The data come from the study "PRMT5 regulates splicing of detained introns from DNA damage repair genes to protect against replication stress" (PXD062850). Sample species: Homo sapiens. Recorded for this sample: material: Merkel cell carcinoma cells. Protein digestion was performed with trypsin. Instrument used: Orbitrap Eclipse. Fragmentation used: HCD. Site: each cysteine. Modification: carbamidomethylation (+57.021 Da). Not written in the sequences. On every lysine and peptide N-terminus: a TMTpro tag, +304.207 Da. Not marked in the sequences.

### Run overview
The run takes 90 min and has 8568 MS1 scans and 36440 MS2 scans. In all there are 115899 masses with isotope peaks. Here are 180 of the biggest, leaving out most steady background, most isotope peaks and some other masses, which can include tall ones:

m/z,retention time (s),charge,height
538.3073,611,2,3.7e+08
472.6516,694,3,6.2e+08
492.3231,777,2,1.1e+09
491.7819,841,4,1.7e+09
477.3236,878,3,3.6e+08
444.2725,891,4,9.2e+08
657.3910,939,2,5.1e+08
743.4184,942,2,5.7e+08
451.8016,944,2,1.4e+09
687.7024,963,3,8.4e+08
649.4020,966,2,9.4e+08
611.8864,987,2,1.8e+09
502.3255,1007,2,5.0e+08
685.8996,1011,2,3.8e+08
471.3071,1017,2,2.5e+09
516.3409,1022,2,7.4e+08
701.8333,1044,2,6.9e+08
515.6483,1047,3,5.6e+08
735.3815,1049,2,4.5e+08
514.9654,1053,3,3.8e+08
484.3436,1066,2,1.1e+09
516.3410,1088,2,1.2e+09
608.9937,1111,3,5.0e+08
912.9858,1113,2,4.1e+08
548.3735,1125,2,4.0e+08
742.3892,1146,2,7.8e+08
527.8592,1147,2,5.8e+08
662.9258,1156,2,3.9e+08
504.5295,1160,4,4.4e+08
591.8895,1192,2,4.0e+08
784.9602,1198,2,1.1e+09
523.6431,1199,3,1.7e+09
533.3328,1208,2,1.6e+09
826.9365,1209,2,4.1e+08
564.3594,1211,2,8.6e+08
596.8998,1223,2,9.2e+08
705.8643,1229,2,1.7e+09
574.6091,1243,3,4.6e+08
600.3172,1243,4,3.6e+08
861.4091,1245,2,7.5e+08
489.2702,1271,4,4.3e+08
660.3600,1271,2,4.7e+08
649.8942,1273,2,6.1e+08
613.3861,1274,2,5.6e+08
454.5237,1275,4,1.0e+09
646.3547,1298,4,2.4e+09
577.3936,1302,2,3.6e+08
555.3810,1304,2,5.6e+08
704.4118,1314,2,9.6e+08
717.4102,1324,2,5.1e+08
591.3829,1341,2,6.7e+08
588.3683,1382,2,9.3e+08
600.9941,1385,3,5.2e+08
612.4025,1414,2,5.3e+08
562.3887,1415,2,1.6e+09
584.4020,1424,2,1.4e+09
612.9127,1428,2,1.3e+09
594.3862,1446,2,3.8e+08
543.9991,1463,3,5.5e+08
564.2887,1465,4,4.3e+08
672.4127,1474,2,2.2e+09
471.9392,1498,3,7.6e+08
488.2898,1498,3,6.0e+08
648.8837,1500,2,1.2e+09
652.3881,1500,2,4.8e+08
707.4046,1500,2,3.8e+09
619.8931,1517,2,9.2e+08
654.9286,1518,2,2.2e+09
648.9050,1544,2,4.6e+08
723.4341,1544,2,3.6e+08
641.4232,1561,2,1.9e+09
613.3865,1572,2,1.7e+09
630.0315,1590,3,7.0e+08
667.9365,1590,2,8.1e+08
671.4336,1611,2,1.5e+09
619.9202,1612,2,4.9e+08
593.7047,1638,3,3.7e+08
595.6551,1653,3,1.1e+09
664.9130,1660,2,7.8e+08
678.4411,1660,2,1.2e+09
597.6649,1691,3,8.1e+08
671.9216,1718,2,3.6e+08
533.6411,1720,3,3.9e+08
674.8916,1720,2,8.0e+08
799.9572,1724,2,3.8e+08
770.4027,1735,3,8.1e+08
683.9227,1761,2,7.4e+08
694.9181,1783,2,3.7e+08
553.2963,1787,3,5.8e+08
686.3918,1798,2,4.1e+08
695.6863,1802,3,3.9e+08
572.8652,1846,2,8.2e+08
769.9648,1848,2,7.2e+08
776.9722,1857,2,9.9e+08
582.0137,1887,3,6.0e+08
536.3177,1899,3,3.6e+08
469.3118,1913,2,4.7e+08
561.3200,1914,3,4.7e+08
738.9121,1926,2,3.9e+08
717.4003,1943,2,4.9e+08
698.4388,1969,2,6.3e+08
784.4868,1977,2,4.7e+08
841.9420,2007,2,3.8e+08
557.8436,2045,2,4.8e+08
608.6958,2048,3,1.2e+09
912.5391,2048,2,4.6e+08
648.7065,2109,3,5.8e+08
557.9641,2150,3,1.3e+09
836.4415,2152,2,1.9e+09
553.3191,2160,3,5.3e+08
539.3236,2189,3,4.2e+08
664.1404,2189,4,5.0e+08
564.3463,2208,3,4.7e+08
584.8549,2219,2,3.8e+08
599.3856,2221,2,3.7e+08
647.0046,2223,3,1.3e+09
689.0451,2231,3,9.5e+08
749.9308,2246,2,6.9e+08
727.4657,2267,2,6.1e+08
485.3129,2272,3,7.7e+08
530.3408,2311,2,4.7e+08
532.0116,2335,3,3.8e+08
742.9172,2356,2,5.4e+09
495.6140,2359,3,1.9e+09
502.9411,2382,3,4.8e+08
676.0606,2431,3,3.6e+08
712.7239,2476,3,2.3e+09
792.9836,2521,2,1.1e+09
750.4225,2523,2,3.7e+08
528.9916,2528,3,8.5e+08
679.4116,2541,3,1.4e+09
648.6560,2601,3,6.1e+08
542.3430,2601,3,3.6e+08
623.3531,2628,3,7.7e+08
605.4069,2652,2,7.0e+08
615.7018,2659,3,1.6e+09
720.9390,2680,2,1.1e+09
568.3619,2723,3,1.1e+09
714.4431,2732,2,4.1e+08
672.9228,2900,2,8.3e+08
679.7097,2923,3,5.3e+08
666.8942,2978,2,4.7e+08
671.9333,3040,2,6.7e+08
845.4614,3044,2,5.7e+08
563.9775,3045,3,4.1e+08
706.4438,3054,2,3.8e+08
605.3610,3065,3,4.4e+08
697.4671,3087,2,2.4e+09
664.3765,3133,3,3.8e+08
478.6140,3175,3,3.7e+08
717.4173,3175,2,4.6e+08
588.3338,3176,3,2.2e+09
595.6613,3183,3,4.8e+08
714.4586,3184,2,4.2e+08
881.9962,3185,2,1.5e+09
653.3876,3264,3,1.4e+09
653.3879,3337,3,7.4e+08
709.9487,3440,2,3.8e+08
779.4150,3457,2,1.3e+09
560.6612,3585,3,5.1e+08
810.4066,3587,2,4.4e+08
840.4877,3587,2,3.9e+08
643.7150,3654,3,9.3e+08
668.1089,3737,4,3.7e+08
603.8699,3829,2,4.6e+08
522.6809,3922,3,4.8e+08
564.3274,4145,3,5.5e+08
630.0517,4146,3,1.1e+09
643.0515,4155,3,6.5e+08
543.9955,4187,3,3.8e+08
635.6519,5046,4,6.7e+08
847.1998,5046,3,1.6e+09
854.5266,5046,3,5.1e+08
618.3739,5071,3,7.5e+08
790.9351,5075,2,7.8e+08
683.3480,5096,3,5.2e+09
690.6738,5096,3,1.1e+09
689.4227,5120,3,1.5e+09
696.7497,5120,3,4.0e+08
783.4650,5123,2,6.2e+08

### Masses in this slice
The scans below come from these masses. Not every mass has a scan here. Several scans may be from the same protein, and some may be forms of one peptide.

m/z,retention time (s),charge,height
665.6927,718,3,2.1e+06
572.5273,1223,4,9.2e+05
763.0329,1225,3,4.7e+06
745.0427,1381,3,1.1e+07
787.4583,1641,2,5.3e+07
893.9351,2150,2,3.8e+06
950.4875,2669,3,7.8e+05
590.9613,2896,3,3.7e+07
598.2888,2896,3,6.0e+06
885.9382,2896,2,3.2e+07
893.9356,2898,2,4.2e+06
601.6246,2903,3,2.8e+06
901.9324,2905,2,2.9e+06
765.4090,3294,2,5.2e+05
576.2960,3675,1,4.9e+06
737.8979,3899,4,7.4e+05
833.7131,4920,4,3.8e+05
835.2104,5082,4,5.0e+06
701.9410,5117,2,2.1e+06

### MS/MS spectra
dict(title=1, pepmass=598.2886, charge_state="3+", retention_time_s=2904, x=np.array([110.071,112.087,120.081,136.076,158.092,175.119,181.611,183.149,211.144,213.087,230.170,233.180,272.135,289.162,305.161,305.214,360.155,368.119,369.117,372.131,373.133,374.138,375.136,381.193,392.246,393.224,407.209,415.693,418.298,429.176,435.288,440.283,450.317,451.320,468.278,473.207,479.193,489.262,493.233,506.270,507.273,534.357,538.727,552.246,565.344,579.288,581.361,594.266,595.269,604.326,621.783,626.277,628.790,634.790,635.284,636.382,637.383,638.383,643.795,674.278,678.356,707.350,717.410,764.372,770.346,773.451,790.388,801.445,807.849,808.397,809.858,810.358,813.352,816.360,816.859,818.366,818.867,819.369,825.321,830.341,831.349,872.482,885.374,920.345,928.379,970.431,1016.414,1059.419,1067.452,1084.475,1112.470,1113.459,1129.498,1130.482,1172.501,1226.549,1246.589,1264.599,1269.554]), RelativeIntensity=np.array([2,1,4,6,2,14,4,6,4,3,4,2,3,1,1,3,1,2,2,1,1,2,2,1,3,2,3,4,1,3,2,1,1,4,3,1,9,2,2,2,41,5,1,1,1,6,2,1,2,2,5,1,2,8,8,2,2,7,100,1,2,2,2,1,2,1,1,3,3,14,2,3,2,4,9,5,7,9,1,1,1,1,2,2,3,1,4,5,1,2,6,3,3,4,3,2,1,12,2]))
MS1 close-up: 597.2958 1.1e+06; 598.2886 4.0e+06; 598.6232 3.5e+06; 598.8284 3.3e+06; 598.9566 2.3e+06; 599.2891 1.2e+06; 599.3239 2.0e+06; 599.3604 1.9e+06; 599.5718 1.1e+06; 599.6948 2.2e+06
Annotated peaks:
* 175.119 = y1
* 289.162 = y2
* 594.266 = y5
* 707.350 = y6
* 808.397 = y7
* 473.207 = y8^2
* 538.727 = y9^2
* 595.269 = y10^2
* 643.795 = y11^2
* 392.246 = b1
* 507.273 = b2
* 604.326 = b3
* 717.410 = b4
* 158.092 = y1-NH3
* 272.135 = y2-NH3
* 790.388 = y7-H2O
* 928.379 = y8-NH3
* 1059.419 = y9-NH3
* 1172.501 = y10-NH3
* 1269.554 = y11-NH3
* 634.790 = y11-H2O^2
* 635.284 = y11-NH3^2
* 489.262 = b2-H2O
* 183.149 = int. PL-CO
* 211.144 = int. PL
* 213.087 = int. DP
* 479.193 = int. PLMD[Cation:Na]
* 112.087 = imm. R-NH3
* 305.214 = intact tag
Proposed peptide: SDPLMDTLSSMNR with a sodium ion in place of a proton (+21.982 Da) (unlocalised)
How sure: 90%

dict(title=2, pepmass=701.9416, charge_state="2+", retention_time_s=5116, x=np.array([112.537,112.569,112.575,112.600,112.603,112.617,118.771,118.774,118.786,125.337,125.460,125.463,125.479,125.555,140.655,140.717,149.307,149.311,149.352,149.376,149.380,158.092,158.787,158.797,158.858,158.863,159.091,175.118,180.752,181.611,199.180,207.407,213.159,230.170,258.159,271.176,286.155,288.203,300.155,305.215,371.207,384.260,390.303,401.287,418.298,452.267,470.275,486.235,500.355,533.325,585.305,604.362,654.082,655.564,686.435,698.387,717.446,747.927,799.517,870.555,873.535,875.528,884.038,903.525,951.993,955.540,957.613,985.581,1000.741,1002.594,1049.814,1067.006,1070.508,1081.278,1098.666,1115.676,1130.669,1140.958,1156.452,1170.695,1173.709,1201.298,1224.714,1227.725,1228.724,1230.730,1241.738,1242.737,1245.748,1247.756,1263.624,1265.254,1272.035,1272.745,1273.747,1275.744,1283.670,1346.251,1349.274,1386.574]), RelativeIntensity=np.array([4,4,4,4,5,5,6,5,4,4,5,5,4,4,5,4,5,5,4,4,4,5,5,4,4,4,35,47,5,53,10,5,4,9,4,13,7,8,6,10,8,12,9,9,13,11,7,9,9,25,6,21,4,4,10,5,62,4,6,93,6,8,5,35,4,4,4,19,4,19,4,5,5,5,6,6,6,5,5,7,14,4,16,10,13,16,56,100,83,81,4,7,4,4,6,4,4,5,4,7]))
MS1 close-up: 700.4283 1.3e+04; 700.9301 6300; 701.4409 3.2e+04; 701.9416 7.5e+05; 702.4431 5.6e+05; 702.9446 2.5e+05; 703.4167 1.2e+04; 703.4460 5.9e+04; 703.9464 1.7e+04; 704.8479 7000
Annotated peaks:
* 175.118 = y1
* 288.203 = y2
* 401.287 = y3
* 500.355 = y4
* 686.435 = y5
* 799.517 = y6
* 870.555 = y7
* 985.581 = y8
* 418.298 = b1
* 533.325 = b2
* 604.362 = b3
* 717.446 = b4
* 903.525 = b5
* 1002.594 = b6
* 1115.676 = b7
* 158.092 = y1-NH3
* 271.176 = y2-NH3
* 384.260 = y3-NH3
* 390.303 = a1
* 875.528 = a5
* 300.155 = int. DAL
* 371.207 = int. ALW
* 470.275 = int. ALWV
* 486.235 = int. DALW
* 159.091 = imm. W
* 305.215 = intact tag
Proposed peptide: LDALWVLLR
How sure: 99%

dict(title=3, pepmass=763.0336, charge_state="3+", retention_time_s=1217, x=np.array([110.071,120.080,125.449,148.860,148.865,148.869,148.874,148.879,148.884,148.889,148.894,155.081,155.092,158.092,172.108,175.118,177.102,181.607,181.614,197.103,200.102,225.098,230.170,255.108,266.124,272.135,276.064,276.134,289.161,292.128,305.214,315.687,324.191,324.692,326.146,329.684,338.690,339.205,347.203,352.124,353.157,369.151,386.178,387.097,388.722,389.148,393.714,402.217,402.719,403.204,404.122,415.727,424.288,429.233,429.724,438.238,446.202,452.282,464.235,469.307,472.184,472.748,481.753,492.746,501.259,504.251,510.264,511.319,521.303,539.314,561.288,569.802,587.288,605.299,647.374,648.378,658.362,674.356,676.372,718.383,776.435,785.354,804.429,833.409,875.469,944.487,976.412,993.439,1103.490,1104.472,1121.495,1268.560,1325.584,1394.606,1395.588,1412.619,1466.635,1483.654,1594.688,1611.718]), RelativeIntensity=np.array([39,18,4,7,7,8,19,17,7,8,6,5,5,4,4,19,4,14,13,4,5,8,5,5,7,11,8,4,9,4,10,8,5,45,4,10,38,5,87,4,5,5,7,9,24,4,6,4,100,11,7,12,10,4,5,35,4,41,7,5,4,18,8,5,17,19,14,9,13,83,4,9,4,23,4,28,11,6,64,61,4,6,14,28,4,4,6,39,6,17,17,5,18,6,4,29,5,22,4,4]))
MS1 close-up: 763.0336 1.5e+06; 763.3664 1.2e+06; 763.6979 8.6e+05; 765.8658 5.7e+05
Annotated peaks:
* 175.118 = y1
* 289.161 = y2
* 403.204 = y3
* 504.251 = y4
* 605.299 = y5
* 718.383 = y6
* 833.409 = y7
* 993.439 = y8
* 1121.495 = y9
* 1268.560 = y10
* 1325.584 = y11
* 1412.619 = y12
* 1483.654 = y13
* 1611.718 = y14
* 452.282 = b1
* 539.314 = b2
* 676.372 = b3
* 338.690 = b3^2
* 804.429 = b4
* 402.719 = b4^2
* 875.469 = b5
* 438.238 = b5^2
* 481.753 = b6^2
* 510.264 = b7^2
* 785.354 = b11^2
* 158.092 = y1-NH3
* 272.135 = y2-NH3
* 386.178 = y3-NH3
* 587.288 = y5-H2O
* 976.412 = y8-NH3
* 1103.490 = y9-H2O
* 1104.472 = y9-NH3
* 1394.606 = y12-H2O
* 1395.588 = y12-NH3
* 1466.635 = y13-NH3
* 1594.688 = y14-NH3
* 521.303 = b2-H2O
* 658.362 = b3-H2O
* 329.684 = b3-H2O^2
* 393.714 = b4-H2O^2
* 429.233 = b5-H2O^2
* 429.724 = b5-NH3^2
* 944.487 = b6-H2O
* 472.748 = b6-H2O^2
* 501.259 = b7-H2O^2
* 424.288 = a1
* 511.319 = a2
* 648.378 = a3
* 776.435 = a4
* 172.108 = int. QA-CO
* 197.103 = int. SH-CO
* 200.102 = int. QA
* 225.098 = int. SH
* 266.124 = int. HQ
* 276.064 = int. CD
* 276.134 = int. FQ
* 292.128 = int. SGF
* 353.157 = int. SHQ
* 389.148 = int. CDL
* 404.122 = int. QCD
* 110.071 = imm. H
* 120.080 = imm. F
* 305.214 = intact tag
Proposed peptide: FSHQASGFQCDLTTNNR
How sure: 99%

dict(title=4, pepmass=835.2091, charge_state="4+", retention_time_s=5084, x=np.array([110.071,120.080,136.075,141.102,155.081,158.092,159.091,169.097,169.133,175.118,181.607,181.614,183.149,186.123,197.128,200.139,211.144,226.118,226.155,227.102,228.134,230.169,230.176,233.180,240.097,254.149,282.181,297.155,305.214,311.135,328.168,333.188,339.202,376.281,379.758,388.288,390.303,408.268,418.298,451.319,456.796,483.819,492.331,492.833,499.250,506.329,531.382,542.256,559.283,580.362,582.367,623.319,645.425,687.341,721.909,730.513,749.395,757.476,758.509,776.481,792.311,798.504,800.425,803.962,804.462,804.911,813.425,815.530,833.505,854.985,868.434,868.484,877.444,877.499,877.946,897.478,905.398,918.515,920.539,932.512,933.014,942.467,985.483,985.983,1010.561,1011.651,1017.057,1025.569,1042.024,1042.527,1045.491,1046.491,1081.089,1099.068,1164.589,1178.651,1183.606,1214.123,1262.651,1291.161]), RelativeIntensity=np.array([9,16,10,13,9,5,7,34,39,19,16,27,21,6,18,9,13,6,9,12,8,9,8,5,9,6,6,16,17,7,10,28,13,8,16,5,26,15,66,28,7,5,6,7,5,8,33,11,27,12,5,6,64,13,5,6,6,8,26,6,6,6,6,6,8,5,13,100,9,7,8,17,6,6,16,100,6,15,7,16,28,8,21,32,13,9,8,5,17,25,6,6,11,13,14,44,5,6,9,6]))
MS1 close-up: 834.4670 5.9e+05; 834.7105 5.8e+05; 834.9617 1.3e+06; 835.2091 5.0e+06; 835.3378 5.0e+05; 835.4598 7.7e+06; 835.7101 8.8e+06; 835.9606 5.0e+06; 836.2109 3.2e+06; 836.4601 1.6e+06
Annotated peaks:
* 175.118 = y1
* 333.188 = y3
* 559.283 = y5
* 687.341 = y6
* 800.425 = y7
* 897.478 = y8
* 1010.561 = y9
* 1178.651 = y11
* 985.483 = y18^2
* 1042.024 = y19^2
* 418.298 = b1
* 531.382 = b2
* 645.425 = b3
* 758.509 = b4
* 815.530 = b5
* 1011.651 = b7
* 158.092 = y1-NH3
* 542.256 = y5-NH3
* 798.504 = b5-NH3
* 390.303 = a1
* 730.513 = a4
* 141.102 = int. PA-CO
* 155.081 = int. GP
* 169.097 = int. PA
* 169.133 = int. PV-CO
* 183.149 = int. LP-CO
* 197.128 = int. PV
* 200.139 = int. IN-CO
* 211.144 = int. LP
* 226.118 = int. QP
* 227.102 = int. PE
* 228.134 = int. IN
* 254.149 = int. GPV
* 282.181 = int. PAL
* 297.155 = int. QPA
* 328.168 = int. PVM
* 339.202 = int. PIQ
* 305.214 = intact tag
* 985.983 = y18^2 13C
* 1042.527 = y19^2 13C
Proposed peptide: IINLGPVMLISEEQPAQPALPIQPEGTR, carrying a sodium ion in place of a proton (+21.982 Da) at an undetermined site
How sure: 90%

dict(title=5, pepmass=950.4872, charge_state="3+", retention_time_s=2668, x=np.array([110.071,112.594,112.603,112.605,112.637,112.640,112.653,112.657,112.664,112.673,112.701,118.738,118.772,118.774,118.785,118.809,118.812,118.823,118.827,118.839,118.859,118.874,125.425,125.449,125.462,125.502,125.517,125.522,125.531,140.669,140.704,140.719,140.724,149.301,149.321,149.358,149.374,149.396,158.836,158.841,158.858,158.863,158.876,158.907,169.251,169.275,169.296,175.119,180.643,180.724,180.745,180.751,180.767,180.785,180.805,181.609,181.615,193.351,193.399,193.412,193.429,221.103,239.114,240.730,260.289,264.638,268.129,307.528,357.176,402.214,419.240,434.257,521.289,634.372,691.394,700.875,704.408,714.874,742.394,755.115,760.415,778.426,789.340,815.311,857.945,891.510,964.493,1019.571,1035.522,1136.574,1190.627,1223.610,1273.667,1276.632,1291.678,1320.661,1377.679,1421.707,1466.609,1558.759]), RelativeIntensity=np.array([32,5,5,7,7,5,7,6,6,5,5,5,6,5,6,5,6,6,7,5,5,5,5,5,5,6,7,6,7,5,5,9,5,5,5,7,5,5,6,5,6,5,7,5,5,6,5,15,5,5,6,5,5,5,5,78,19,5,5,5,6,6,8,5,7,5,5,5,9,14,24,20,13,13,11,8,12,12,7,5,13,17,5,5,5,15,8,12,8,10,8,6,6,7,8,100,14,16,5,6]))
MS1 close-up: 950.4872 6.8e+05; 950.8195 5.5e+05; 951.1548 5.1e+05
Annotated peaks:
* 175.119 = y1
* 419.240 = y3
* 704.408 = y6
* 964.493 = y8
* 1035.522 = y9
* 1136.574 = y10
* 1223.610 = y11
* 1320.661 = y12
* 1421.707 = y13
* 1558.759 = y14
* 434.257 = b1
* 521.289 = b2
* 634.372 = b3
* 691.394 = b4
* 778.426 = b5
* 891.510 = b6
* 1019.571 = b7
* 1190.627 = b9
* 1291.678 = b10
* 714.874 = b11^2
* 402.214 = y3-NH3
* 760.415 = b5-H2O
* 1273.667 = b10-H2O
* 221.103 = int. TH-H2O
* 239.114 = int. TH
* 357.176 = int. PSTA
* 110.071 = imm. H
Proposed peptide: ESIGSLQNGTHTPSTAMETAIPFR
How sure: 99%

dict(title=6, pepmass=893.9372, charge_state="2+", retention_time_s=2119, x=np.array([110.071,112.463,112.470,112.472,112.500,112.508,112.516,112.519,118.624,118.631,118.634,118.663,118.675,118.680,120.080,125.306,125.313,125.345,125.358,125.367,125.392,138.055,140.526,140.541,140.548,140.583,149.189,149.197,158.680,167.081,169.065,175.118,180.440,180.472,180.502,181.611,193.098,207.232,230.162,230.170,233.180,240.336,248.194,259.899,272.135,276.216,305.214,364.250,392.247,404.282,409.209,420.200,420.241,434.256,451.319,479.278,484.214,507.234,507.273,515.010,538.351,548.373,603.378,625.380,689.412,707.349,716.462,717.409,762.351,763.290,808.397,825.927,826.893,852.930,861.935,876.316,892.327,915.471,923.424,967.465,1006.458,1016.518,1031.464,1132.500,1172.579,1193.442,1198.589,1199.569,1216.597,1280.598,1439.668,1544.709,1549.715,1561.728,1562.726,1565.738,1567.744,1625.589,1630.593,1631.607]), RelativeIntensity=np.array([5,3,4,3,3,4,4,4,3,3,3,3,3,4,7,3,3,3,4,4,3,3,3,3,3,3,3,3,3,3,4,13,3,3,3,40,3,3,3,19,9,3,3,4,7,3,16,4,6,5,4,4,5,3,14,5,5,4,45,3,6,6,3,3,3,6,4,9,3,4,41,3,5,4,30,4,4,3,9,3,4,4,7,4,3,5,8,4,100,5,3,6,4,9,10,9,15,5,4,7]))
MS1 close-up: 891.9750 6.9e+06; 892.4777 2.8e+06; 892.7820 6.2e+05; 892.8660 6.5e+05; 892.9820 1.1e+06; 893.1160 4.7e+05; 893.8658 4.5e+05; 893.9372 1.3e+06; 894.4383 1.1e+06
Against scan 1, this peptide measures about 5.98 Da lighter. The peaks in common include scan 1's b1, b2, b4, y1, y6 and y7.
Annotated peaks:
* 175.118 = y1
* 420.200 = y3
* 507.234 = y4
* 707.349 = y6
* 808.397 = y7
* 923.424 = y8
* 1280.598 = y11
* 392.247 = b1
* 507.273 = b2
* 717.409 = b4
* 272.135 = y2-NH3
* 1006.458 = y9-CH4SO
* 1216.597 = y11-CH4SO
* 915.471 = b6-CH4SO
* 1016.518 = b7-CH4SO
* 364.250 = a1
* 479.278 = a2
* 689.412 = a4
* 861.935 = precursor-CH4SO^2
* 305.214 = intact tag
Proposed peptide: SDPLM[Oxidation]DTLSSMNR
How sure: 99%

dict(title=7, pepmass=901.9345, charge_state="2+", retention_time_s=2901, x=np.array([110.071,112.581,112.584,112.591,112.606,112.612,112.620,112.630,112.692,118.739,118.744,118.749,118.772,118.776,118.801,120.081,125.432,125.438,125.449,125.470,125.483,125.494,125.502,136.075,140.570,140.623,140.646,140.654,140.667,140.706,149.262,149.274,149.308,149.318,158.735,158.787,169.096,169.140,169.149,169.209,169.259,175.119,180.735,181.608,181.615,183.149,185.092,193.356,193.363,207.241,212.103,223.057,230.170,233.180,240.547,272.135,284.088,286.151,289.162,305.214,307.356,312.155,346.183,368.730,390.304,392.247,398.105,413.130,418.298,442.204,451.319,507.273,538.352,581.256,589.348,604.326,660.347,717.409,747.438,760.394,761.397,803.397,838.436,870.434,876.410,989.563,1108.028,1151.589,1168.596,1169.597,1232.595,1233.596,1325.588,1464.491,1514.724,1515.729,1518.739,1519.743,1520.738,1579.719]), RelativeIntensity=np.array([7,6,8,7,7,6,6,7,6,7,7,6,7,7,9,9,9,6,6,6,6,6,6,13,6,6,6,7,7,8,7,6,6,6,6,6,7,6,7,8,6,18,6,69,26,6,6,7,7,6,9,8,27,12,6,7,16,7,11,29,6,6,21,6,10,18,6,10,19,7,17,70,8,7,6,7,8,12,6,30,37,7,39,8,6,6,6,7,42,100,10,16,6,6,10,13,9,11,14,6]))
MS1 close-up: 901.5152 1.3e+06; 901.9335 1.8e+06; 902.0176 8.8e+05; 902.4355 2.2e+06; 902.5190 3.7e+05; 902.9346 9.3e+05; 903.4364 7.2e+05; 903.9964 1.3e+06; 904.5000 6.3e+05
Compared with scan 6, the neutral mass is about 15.99 Da heavier. Recurring here: scan 6's b1, b2, b4 and y1.
Annotated peaks:
* 175.119 = y1
* 289.162 = y2
* 392.247 = b1
* 507.273 = b2
* 604.326 = b3
* 717.409 = b4
* 272.135 = y2-NH3
* 760.394 = y7-CH4SO
* 1232.595 = y11-CH4SO
* 305.214 = intact tag
Proposed peptide: SDPLM[Oxidation]DTLSSM[Oxidation]NR
How sure: 90%

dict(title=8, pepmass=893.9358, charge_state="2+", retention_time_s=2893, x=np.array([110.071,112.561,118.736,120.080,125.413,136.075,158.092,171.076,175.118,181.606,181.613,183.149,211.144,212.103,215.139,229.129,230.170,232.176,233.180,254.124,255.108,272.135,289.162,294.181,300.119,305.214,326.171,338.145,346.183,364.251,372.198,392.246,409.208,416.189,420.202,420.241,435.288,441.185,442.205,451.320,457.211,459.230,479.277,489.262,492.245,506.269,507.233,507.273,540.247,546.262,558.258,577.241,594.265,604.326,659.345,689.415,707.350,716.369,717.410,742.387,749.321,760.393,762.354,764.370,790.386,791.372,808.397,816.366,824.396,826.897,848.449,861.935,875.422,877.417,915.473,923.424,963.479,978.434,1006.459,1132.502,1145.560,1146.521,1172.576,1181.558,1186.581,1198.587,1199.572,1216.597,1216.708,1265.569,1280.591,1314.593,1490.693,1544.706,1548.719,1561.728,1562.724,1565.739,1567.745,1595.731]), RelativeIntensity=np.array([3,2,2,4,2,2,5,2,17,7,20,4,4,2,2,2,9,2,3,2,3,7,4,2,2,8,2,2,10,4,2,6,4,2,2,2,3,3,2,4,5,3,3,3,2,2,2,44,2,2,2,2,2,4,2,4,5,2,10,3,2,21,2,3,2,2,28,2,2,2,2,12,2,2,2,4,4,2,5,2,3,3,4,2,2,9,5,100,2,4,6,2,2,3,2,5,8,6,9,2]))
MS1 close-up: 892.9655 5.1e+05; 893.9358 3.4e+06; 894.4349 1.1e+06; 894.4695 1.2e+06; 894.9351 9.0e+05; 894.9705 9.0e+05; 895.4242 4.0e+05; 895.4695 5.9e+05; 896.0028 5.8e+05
The same precursor as scan 6, but 13 min later. Recurring here: scan 6's b4, y1, y3, y4, y6, y7, y8 and y11.
Annotated peaks:
* 175.118 = y1
* 289.162 = y2
* 420.202 = y3
* 507.233 = y4
* 594.265 = y5
* 707.350 = y6
* 808.397 = y7
* 923.424 = y8
* 1280.591 = y11
* 392.246 = b1
* 507.273 = b2
* 604.326 = b3
* 717.410 = b4
* 158.092 = y1-NH3
* 272.135 = y2-NH3
* 577.241 = y5-NH3
* 790.386 = y7-H2O
* 791.372 = y7-NH3
* 1006.459 = y9-CH4SO
* 1216.597 = y11-CH4SO
* 489.262 = b2-H2O
* 915.473 = b6-CH4SO
* 1595.731 = b12-NH3
* 364.251 = a1
* 479.277 = a2
* 689.415 = a4
* 861.935 = precursor-CH4SO^2
* 326.171 = int. DPL
* 305.214 = intact tag
Proposed peptide: SDPLM[Oxidation]DTLSSMNR
How sure: 99%

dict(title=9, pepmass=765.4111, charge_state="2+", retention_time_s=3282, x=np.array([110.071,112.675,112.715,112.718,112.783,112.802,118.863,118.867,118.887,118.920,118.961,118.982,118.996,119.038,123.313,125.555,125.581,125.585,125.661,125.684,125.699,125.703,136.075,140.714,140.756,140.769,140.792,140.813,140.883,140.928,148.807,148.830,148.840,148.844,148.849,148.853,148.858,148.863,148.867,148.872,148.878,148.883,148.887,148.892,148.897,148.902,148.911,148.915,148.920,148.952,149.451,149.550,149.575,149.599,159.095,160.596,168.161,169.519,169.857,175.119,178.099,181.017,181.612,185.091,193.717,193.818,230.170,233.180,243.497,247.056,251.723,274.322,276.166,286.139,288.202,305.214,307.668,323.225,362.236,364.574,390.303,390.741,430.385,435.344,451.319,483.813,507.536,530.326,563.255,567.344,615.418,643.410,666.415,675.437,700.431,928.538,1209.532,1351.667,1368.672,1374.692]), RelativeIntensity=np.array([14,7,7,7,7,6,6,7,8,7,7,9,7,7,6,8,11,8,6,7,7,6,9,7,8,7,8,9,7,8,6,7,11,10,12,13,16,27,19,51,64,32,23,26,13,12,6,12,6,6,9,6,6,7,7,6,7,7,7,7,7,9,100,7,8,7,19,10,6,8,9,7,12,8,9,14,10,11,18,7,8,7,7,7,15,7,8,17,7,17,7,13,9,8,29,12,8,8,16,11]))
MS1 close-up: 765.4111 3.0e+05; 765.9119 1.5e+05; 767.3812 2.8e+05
Annotated peaks: no ion series assigned
Proposed peptide: none found

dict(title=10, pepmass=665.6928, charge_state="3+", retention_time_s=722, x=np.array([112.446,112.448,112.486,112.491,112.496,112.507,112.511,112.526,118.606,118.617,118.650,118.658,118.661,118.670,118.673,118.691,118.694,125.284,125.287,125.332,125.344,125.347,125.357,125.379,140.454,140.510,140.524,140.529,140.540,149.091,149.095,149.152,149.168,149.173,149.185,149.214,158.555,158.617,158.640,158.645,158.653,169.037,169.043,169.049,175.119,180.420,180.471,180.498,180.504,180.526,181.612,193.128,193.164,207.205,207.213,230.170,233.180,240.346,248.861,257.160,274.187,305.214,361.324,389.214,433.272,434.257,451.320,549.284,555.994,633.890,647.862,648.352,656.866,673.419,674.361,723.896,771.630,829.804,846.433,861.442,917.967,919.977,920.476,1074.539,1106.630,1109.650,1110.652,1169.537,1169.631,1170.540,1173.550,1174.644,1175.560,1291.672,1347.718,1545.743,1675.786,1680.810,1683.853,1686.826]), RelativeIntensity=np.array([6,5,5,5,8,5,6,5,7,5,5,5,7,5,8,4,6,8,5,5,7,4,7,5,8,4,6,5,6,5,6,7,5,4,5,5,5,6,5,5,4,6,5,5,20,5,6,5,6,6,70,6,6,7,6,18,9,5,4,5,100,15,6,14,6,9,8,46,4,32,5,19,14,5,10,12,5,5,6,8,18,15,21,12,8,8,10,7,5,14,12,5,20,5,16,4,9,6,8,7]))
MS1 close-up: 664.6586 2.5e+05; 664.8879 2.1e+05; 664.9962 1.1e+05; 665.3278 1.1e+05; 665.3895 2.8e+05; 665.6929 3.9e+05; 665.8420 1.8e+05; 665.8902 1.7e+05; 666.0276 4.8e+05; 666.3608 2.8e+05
Annotated peaks:
* 175.119 = y1
* 274.187 = y2
* 389.214 = y3
* 1347.718 = y9
* 674.361 = y9^2
* 723.896 = y10^2
* 434.257 = b1
* 549.284 = b2
* 648.352 = b3
* 861.442 = b10^2
* 257.160 = y2-NH3
* 305.214 = intact tag
Proposed peptide: EDVPEQGKDDVR
How sure: 99%

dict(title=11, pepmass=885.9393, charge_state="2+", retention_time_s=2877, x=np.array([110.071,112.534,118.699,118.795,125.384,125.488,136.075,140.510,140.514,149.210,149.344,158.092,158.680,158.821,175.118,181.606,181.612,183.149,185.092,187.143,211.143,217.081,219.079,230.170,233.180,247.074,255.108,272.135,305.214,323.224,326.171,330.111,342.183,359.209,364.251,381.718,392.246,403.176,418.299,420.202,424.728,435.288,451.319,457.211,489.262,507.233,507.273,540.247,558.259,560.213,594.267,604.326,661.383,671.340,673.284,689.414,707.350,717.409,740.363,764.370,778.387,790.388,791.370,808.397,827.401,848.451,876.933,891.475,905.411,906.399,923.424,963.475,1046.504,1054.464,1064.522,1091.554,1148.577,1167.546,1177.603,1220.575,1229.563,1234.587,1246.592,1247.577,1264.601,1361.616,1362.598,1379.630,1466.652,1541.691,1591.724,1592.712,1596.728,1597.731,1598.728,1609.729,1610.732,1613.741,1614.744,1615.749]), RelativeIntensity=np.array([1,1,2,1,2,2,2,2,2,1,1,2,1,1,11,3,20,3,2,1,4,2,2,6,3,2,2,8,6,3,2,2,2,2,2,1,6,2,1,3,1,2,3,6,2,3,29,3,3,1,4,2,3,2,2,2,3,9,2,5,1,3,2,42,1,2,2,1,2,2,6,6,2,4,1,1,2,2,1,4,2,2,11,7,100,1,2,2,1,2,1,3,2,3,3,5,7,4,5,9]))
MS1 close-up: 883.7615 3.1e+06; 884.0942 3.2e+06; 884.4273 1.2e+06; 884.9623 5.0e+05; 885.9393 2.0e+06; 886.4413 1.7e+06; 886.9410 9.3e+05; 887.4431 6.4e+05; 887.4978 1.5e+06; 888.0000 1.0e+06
Against scan 8, this peptide measures about 15.99 Da lighter. Recurring here: scan 8's b4, y1, y3, y4, y5, y6, y7 and y8. Shifted by that mass: scan 8's y11 to 1264.601.
Annotated peaks:
* 175.118 = y1
* 420.202 = y3
* 507.233 = y4
* 594.267 = y5
* 707.350 = y6
* 808.397 = y7
* 923.424 = y8
* 1054.464 = y9
* 1167.546 = y10
* 1264.601 = y11
* 1379.630 = y12
* 392.246 = b1
* 507.273 = b2
* 604.326 = b3
* 717.409 = b4
* 848.451 = b5
* 963.475 = b6
* 1064.522 = b7
* 1177.603 = b8
* 158.092 = y1-NH3
* 272.135 = y2-NH3
* 403.176 = y3-NH3
* 790.388 = y7-H2O
* 791.370 = y7-NH3
* 905.411 = y8-H2O
* 906.399 = y8-NH3
* 1246.592 = y11-H2O
* 1247.577 = y11-NH3
* 1361.616 = y12-H2O
* 1362.598 = y12-NH3
* 489.262 = b2-H2O
* 1046.504 = b7-H2O
* 364.251 = a1
* 689.414 = a4
* 876.933 = precursor-H2O^2
* 183.149 = int. PL-CO
* 211.143 = int. PL
* 217.081 = int. DT
* 219.079 = int. SM
* 247.074 = int. MD
* 326.171 = int. DPL
* 342.183 = int. PLM
* 457.211 = int. DPLM
* 558.259 = int. PLMDT
* 671.340 = int. PLMDTL
* 305.214 = intact tag
Proposed peptide: SDPLMDTLSSMNR
How sure: 99%

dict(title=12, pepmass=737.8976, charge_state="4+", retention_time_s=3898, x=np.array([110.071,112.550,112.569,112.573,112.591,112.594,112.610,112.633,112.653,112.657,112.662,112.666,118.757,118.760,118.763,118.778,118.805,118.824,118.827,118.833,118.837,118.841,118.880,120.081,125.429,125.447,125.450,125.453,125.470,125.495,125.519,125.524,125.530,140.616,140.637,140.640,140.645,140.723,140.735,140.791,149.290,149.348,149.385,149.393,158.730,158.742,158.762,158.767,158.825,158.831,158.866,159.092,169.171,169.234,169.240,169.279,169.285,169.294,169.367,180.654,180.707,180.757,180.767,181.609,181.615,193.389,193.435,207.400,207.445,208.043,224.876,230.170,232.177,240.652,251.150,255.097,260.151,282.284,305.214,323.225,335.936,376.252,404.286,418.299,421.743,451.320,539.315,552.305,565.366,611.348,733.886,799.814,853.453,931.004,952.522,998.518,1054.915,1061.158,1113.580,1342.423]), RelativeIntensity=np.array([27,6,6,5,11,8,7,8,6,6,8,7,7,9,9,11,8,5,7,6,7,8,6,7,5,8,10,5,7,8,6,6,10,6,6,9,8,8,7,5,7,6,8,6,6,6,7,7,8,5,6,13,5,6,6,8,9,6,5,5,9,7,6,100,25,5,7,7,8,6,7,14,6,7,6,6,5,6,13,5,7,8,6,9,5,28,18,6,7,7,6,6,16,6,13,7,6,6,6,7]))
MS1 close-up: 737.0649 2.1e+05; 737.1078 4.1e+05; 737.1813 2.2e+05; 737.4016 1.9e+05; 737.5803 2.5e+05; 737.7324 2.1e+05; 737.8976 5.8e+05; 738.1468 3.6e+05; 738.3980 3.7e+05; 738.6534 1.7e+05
Annotated peaks: no ion series assigned
Proposed peptide: not identified

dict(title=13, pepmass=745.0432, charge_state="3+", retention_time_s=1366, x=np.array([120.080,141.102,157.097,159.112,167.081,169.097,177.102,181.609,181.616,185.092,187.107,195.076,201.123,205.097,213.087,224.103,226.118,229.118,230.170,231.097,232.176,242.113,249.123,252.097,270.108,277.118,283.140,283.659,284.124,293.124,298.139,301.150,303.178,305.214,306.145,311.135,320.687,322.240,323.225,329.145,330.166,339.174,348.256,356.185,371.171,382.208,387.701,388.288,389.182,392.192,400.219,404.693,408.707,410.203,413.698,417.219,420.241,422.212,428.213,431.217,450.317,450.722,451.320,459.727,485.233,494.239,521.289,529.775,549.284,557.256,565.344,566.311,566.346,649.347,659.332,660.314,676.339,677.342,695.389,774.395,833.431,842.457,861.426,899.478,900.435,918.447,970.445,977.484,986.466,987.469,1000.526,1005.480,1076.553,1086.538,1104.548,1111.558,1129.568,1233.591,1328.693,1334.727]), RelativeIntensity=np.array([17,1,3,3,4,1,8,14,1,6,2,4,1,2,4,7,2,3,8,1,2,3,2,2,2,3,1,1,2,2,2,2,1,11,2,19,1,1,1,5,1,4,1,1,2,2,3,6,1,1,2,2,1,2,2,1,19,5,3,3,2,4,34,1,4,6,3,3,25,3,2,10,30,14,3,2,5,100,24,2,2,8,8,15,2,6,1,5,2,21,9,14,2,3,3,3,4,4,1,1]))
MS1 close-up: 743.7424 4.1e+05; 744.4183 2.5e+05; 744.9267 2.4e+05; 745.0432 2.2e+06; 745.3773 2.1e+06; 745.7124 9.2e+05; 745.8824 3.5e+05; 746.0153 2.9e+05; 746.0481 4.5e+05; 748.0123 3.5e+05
Annotated peaks:
* 451.320 = y1
* 566.346 = y2
* 695.389 = y3
* 842.457 = y4
* 899.478 = y5
* 1000.526 = y6
* 1129.568 = y7
* 420.241 = b1
* 549.284 = b2
* 677.342 = b3
* 774.395 = b4
* 861.426 = b5
* 918.447 = b6
* 1005.480 = b7
* 1104.548 = b8
* 1233.591 = b9
* 1111.558 = y7-H2O
* 659.332 = b3-H2O
* 660.314 = b3-NH3
* 900.435 = b6-H2O
* 987.469 = b7-H2O
* 1086.538 = b8-H2O
* 521.289 = a2
* 649.347 = a3
* 833.431 = a5
* 977.484 = a7
* 1076.553 = a8
* 157.097 = int. PS-CO
* 159.112 = int. SV-CO
* 167.081 = int. PS-H2O
* 169.097 = int. SV-H2O
* 177.102 = int. GF-CO
* 185.092 = int. PS
* 187.107 = int. SV
* 201.123 = int. VE-CO
* 205.097 = int. GF
* 213.087 = int. ET-H2O
* 224.103 = int. PSG-H2O
* 226.118 = int. QP
* 229.118 = int. VE
* 231.097 = int. ET
* 242.113 = int. PSG
* 249.123 = int. FE-CO
* 277.118 = int. FE
* 306.145 = int. TGF
* 329.145 = int. PSGS
* 330.166 = int. VET
* 428.213 = int. PSGSV
* 557.256 = int. PSGSVE
* 120.080 = imm. F
* 305.214 = intact tag
Proposed peptide: DEQPSGSVETGFEDK
How sure: 99%

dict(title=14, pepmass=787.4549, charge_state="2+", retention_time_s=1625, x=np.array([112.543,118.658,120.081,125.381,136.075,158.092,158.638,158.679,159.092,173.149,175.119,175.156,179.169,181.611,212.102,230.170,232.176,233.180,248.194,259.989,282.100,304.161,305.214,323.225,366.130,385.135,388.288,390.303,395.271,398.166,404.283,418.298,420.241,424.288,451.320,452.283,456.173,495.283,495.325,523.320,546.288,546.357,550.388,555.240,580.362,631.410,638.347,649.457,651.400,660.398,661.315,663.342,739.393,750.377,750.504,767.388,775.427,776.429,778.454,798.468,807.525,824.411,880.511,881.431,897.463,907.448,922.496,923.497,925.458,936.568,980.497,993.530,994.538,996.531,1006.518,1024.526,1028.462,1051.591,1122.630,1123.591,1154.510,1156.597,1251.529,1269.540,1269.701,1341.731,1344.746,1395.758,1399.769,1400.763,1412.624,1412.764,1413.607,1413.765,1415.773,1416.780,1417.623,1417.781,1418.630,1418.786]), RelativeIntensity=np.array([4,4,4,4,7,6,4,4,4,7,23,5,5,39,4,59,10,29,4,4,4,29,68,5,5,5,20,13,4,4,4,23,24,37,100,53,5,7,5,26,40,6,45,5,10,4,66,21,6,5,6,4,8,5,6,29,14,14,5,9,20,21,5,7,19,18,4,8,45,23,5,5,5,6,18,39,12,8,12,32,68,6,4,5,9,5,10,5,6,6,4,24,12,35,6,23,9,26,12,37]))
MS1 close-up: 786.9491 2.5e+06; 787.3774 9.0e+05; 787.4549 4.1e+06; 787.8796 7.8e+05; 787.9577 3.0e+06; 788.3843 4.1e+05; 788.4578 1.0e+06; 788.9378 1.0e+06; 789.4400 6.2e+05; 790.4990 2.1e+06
Annotated peaks:
* 451.320 = y1
* 550.388 = y2
* 649.457 = y3
* 750.504 = y4
* 807.525 = y5
* 936.568 = y6
* 1051.591 = y7
* 1122.630 = y8
* 452.283 = b1
* 523.320 = b2
* 638.347 = b3
* 767.388 = b4
* 824.411 = b5
* 925.458 = b6
* 1024.526 = b7
* 1123.591 = b8
* 907.448 = b6-H2O
* 1006.518 = b7-H2O
* 424.288 = a1
* 495.325 = a2
* 739.393 = a4
* 897.463 = a6
* 996.531 = a7
* 778.454 = precursor-H2O^2
* 120.081 = imm. F
* 305.214 = intact tag
Proposed peptide: FADEGTVVK
How sure: 99%

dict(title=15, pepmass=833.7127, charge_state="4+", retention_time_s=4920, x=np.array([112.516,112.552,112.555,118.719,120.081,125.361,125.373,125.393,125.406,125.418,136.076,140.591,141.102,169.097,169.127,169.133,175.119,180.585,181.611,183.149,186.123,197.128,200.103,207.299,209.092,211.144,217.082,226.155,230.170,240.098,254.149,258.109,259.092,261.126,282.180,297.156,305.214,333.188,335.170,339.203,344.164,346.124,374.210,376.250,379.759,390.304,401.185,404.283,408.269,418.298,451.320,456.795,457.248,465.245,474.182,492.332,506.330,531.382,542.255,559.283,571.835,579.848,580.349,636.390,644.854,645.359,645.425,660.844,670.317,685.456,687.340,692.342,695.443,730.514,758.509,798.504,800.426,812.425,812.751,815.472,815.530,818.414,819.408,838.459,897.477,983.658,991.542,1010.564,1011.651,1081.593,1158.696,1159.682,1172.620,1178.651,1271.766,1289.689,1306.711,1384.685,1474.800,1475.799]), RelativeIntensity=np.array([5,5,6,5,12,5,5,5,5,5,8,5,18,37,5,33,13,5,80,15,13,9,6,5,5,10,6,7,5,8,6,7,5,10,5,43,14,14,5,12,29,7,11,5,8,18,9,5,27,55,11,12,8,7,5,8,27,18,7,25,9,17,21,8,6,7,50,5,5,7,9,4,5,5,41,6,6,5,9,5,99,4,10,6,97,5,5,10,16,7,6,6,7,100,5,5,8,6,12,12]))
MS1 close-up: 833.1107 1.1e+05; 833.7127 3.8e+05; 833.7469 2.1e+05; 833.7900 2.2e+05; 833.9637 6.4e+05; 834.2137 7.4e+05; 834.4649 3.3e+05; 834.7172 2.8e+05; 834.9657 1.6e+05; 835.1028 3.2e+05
Against scan 4, the neutral mass is about 5.99 Da lighter. Recurring here: scan 4's y1, y3, y5, y6, y7, y8, y9 and y11.
Annotated peaks:
* 175.119 = y1
* 333.188 = y3
* 559.283 = y5
* 687.340 = y6
* 800.426 = y7
* 897.477 = y8
* 1010.564 = y9
* 1081.593 = y10
* 1178.651 = y11
* 1306.711 = y12
* 1474.800 = y14
* 418.298 = b1
* 531.382 = b2
* 645.425 = b3
* 758.509 = b4
* 815.530 = b5
* 1011.651 = b7
* 1158.696 = b8
* 1271.766 = b9
* 542.255 = y5-NH3
* 670.317 = y6-NH3
* 335.170 = y6-H2O^2
* 1289.689 = y12-NH3
* 644.854 = y12-H2O^2
* 798.504 = b5-NH3
* 390.304 = a1
* 730.514 = a4
* 983.658 = a7
* 141.102 = int. PA-CO
* 169.097 = int. PA
* 169.133 = int. PV-CO
* 183.149 = int. LP-CO
* 197.128 = int. PV
* 200.103 = int. AQ
* 211.144 = int. LP
* 217.082 = int. SE
* 240.098 = int. EQ-H2O
* 254.149 = int. GPV
* 258.109 = int. EQ
* 259.092 = int. EE
* 261.126 = int. M[Oxidation]L
* 282.180 = int. PAL
* 297.156 = int. QPA
* 339.203 = int. PIQ
* 344.164 = int. PVM[Oxidation]
* 346.124 = int. SEE
* 374.210 = int. M[Oxidation]LI
* 401.185 = int. GPVM[Oxidation]
* 457.248 = int. PVM[Oxidation]L
* 465.245 = int. PAQPA
* 474.182 = int. SEEQ
* 305.214 = intact tag
* 645.359 = y12-H2O^2 13C
* 1475.799 = y14 13C
Proposed peptide: IINLGPVM[Oxidation]LISEEQPAQPALPIQPEGTR
How sure: 99%

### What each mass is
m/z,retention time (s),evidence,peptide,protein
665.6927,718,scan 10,EDVPEQGKDDVR,UBR7
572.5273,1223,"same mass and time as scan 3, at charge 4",FSHQASGFQCDLTTNNR,MTPAP
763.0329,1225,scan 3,FSHQASGFQCDLTTNNR,MTPAP
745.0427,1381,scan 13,DEQPSGSVETGFEDK,MTPAP
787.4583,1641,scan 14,FADEGTVVK,UBR7
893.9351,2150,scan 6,SDPLM[Oxidation]DTLSSMNR,UBR7
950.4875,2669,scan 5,ESIGSLQNGTHTPSTAMETAIPFR,MTPAP
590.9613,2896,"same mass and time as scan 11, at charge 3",SDPLMDTLSSMNR,UBR7
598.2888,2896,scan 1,SDPLMDTLSSMNR + a sodium ion in place of a proton (+21.982 Da) (site open),UBR7
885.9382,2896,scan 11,SDPLMDTLSSMNR,UBR7
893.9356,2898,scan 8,SDPLM[Oxidation]DTLSSMNR,UBR7
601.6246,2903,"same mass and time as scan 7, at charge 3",SDPLM[Oxidation]DTLSSM[Oxidation]NR,UBR7
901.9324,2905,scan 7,SDPLM[Oxidation]DTLSSM[Oxidation]NR,UBR7
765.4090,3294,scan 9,unknown,-
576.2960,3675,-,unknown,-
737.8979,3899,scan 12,unknown,-
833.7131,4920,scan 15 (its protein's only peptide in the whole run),IINLGPVM[Oxidation]LISEEQPAQPALPIQPEGTR,PIP4P2 (rests on one peptide)
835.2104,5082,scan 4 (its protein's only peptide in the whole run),IINLGPVMLISEEQPAQPALPIQPEGTR with a sodium ion in place of a proton (+21.982 Da) (unlocalised),PIP4P2 (rests on one peptide)
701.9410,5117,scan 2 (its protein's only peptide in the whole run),LDALWVLLR,ANTXR1 (rests on one peptide)

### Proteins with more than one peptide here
- Scans 1, 6, 7, 8, 10, 11 and 14: 3 peptides of Putative E3 ubiquitin-protein ligase UBR7 (UBR7, Q8N806). These scans cover residues 238-249, 354-366 and 390-398 of its 425 residues.
- Scans 3, 5 and 13: 3 peptides of Poly(A) RNA polymerase, mitochondrial (MTPAP, Q9NVV4). These scans cover residues 43-57, 122-145 and 315-331 of its 582 residues.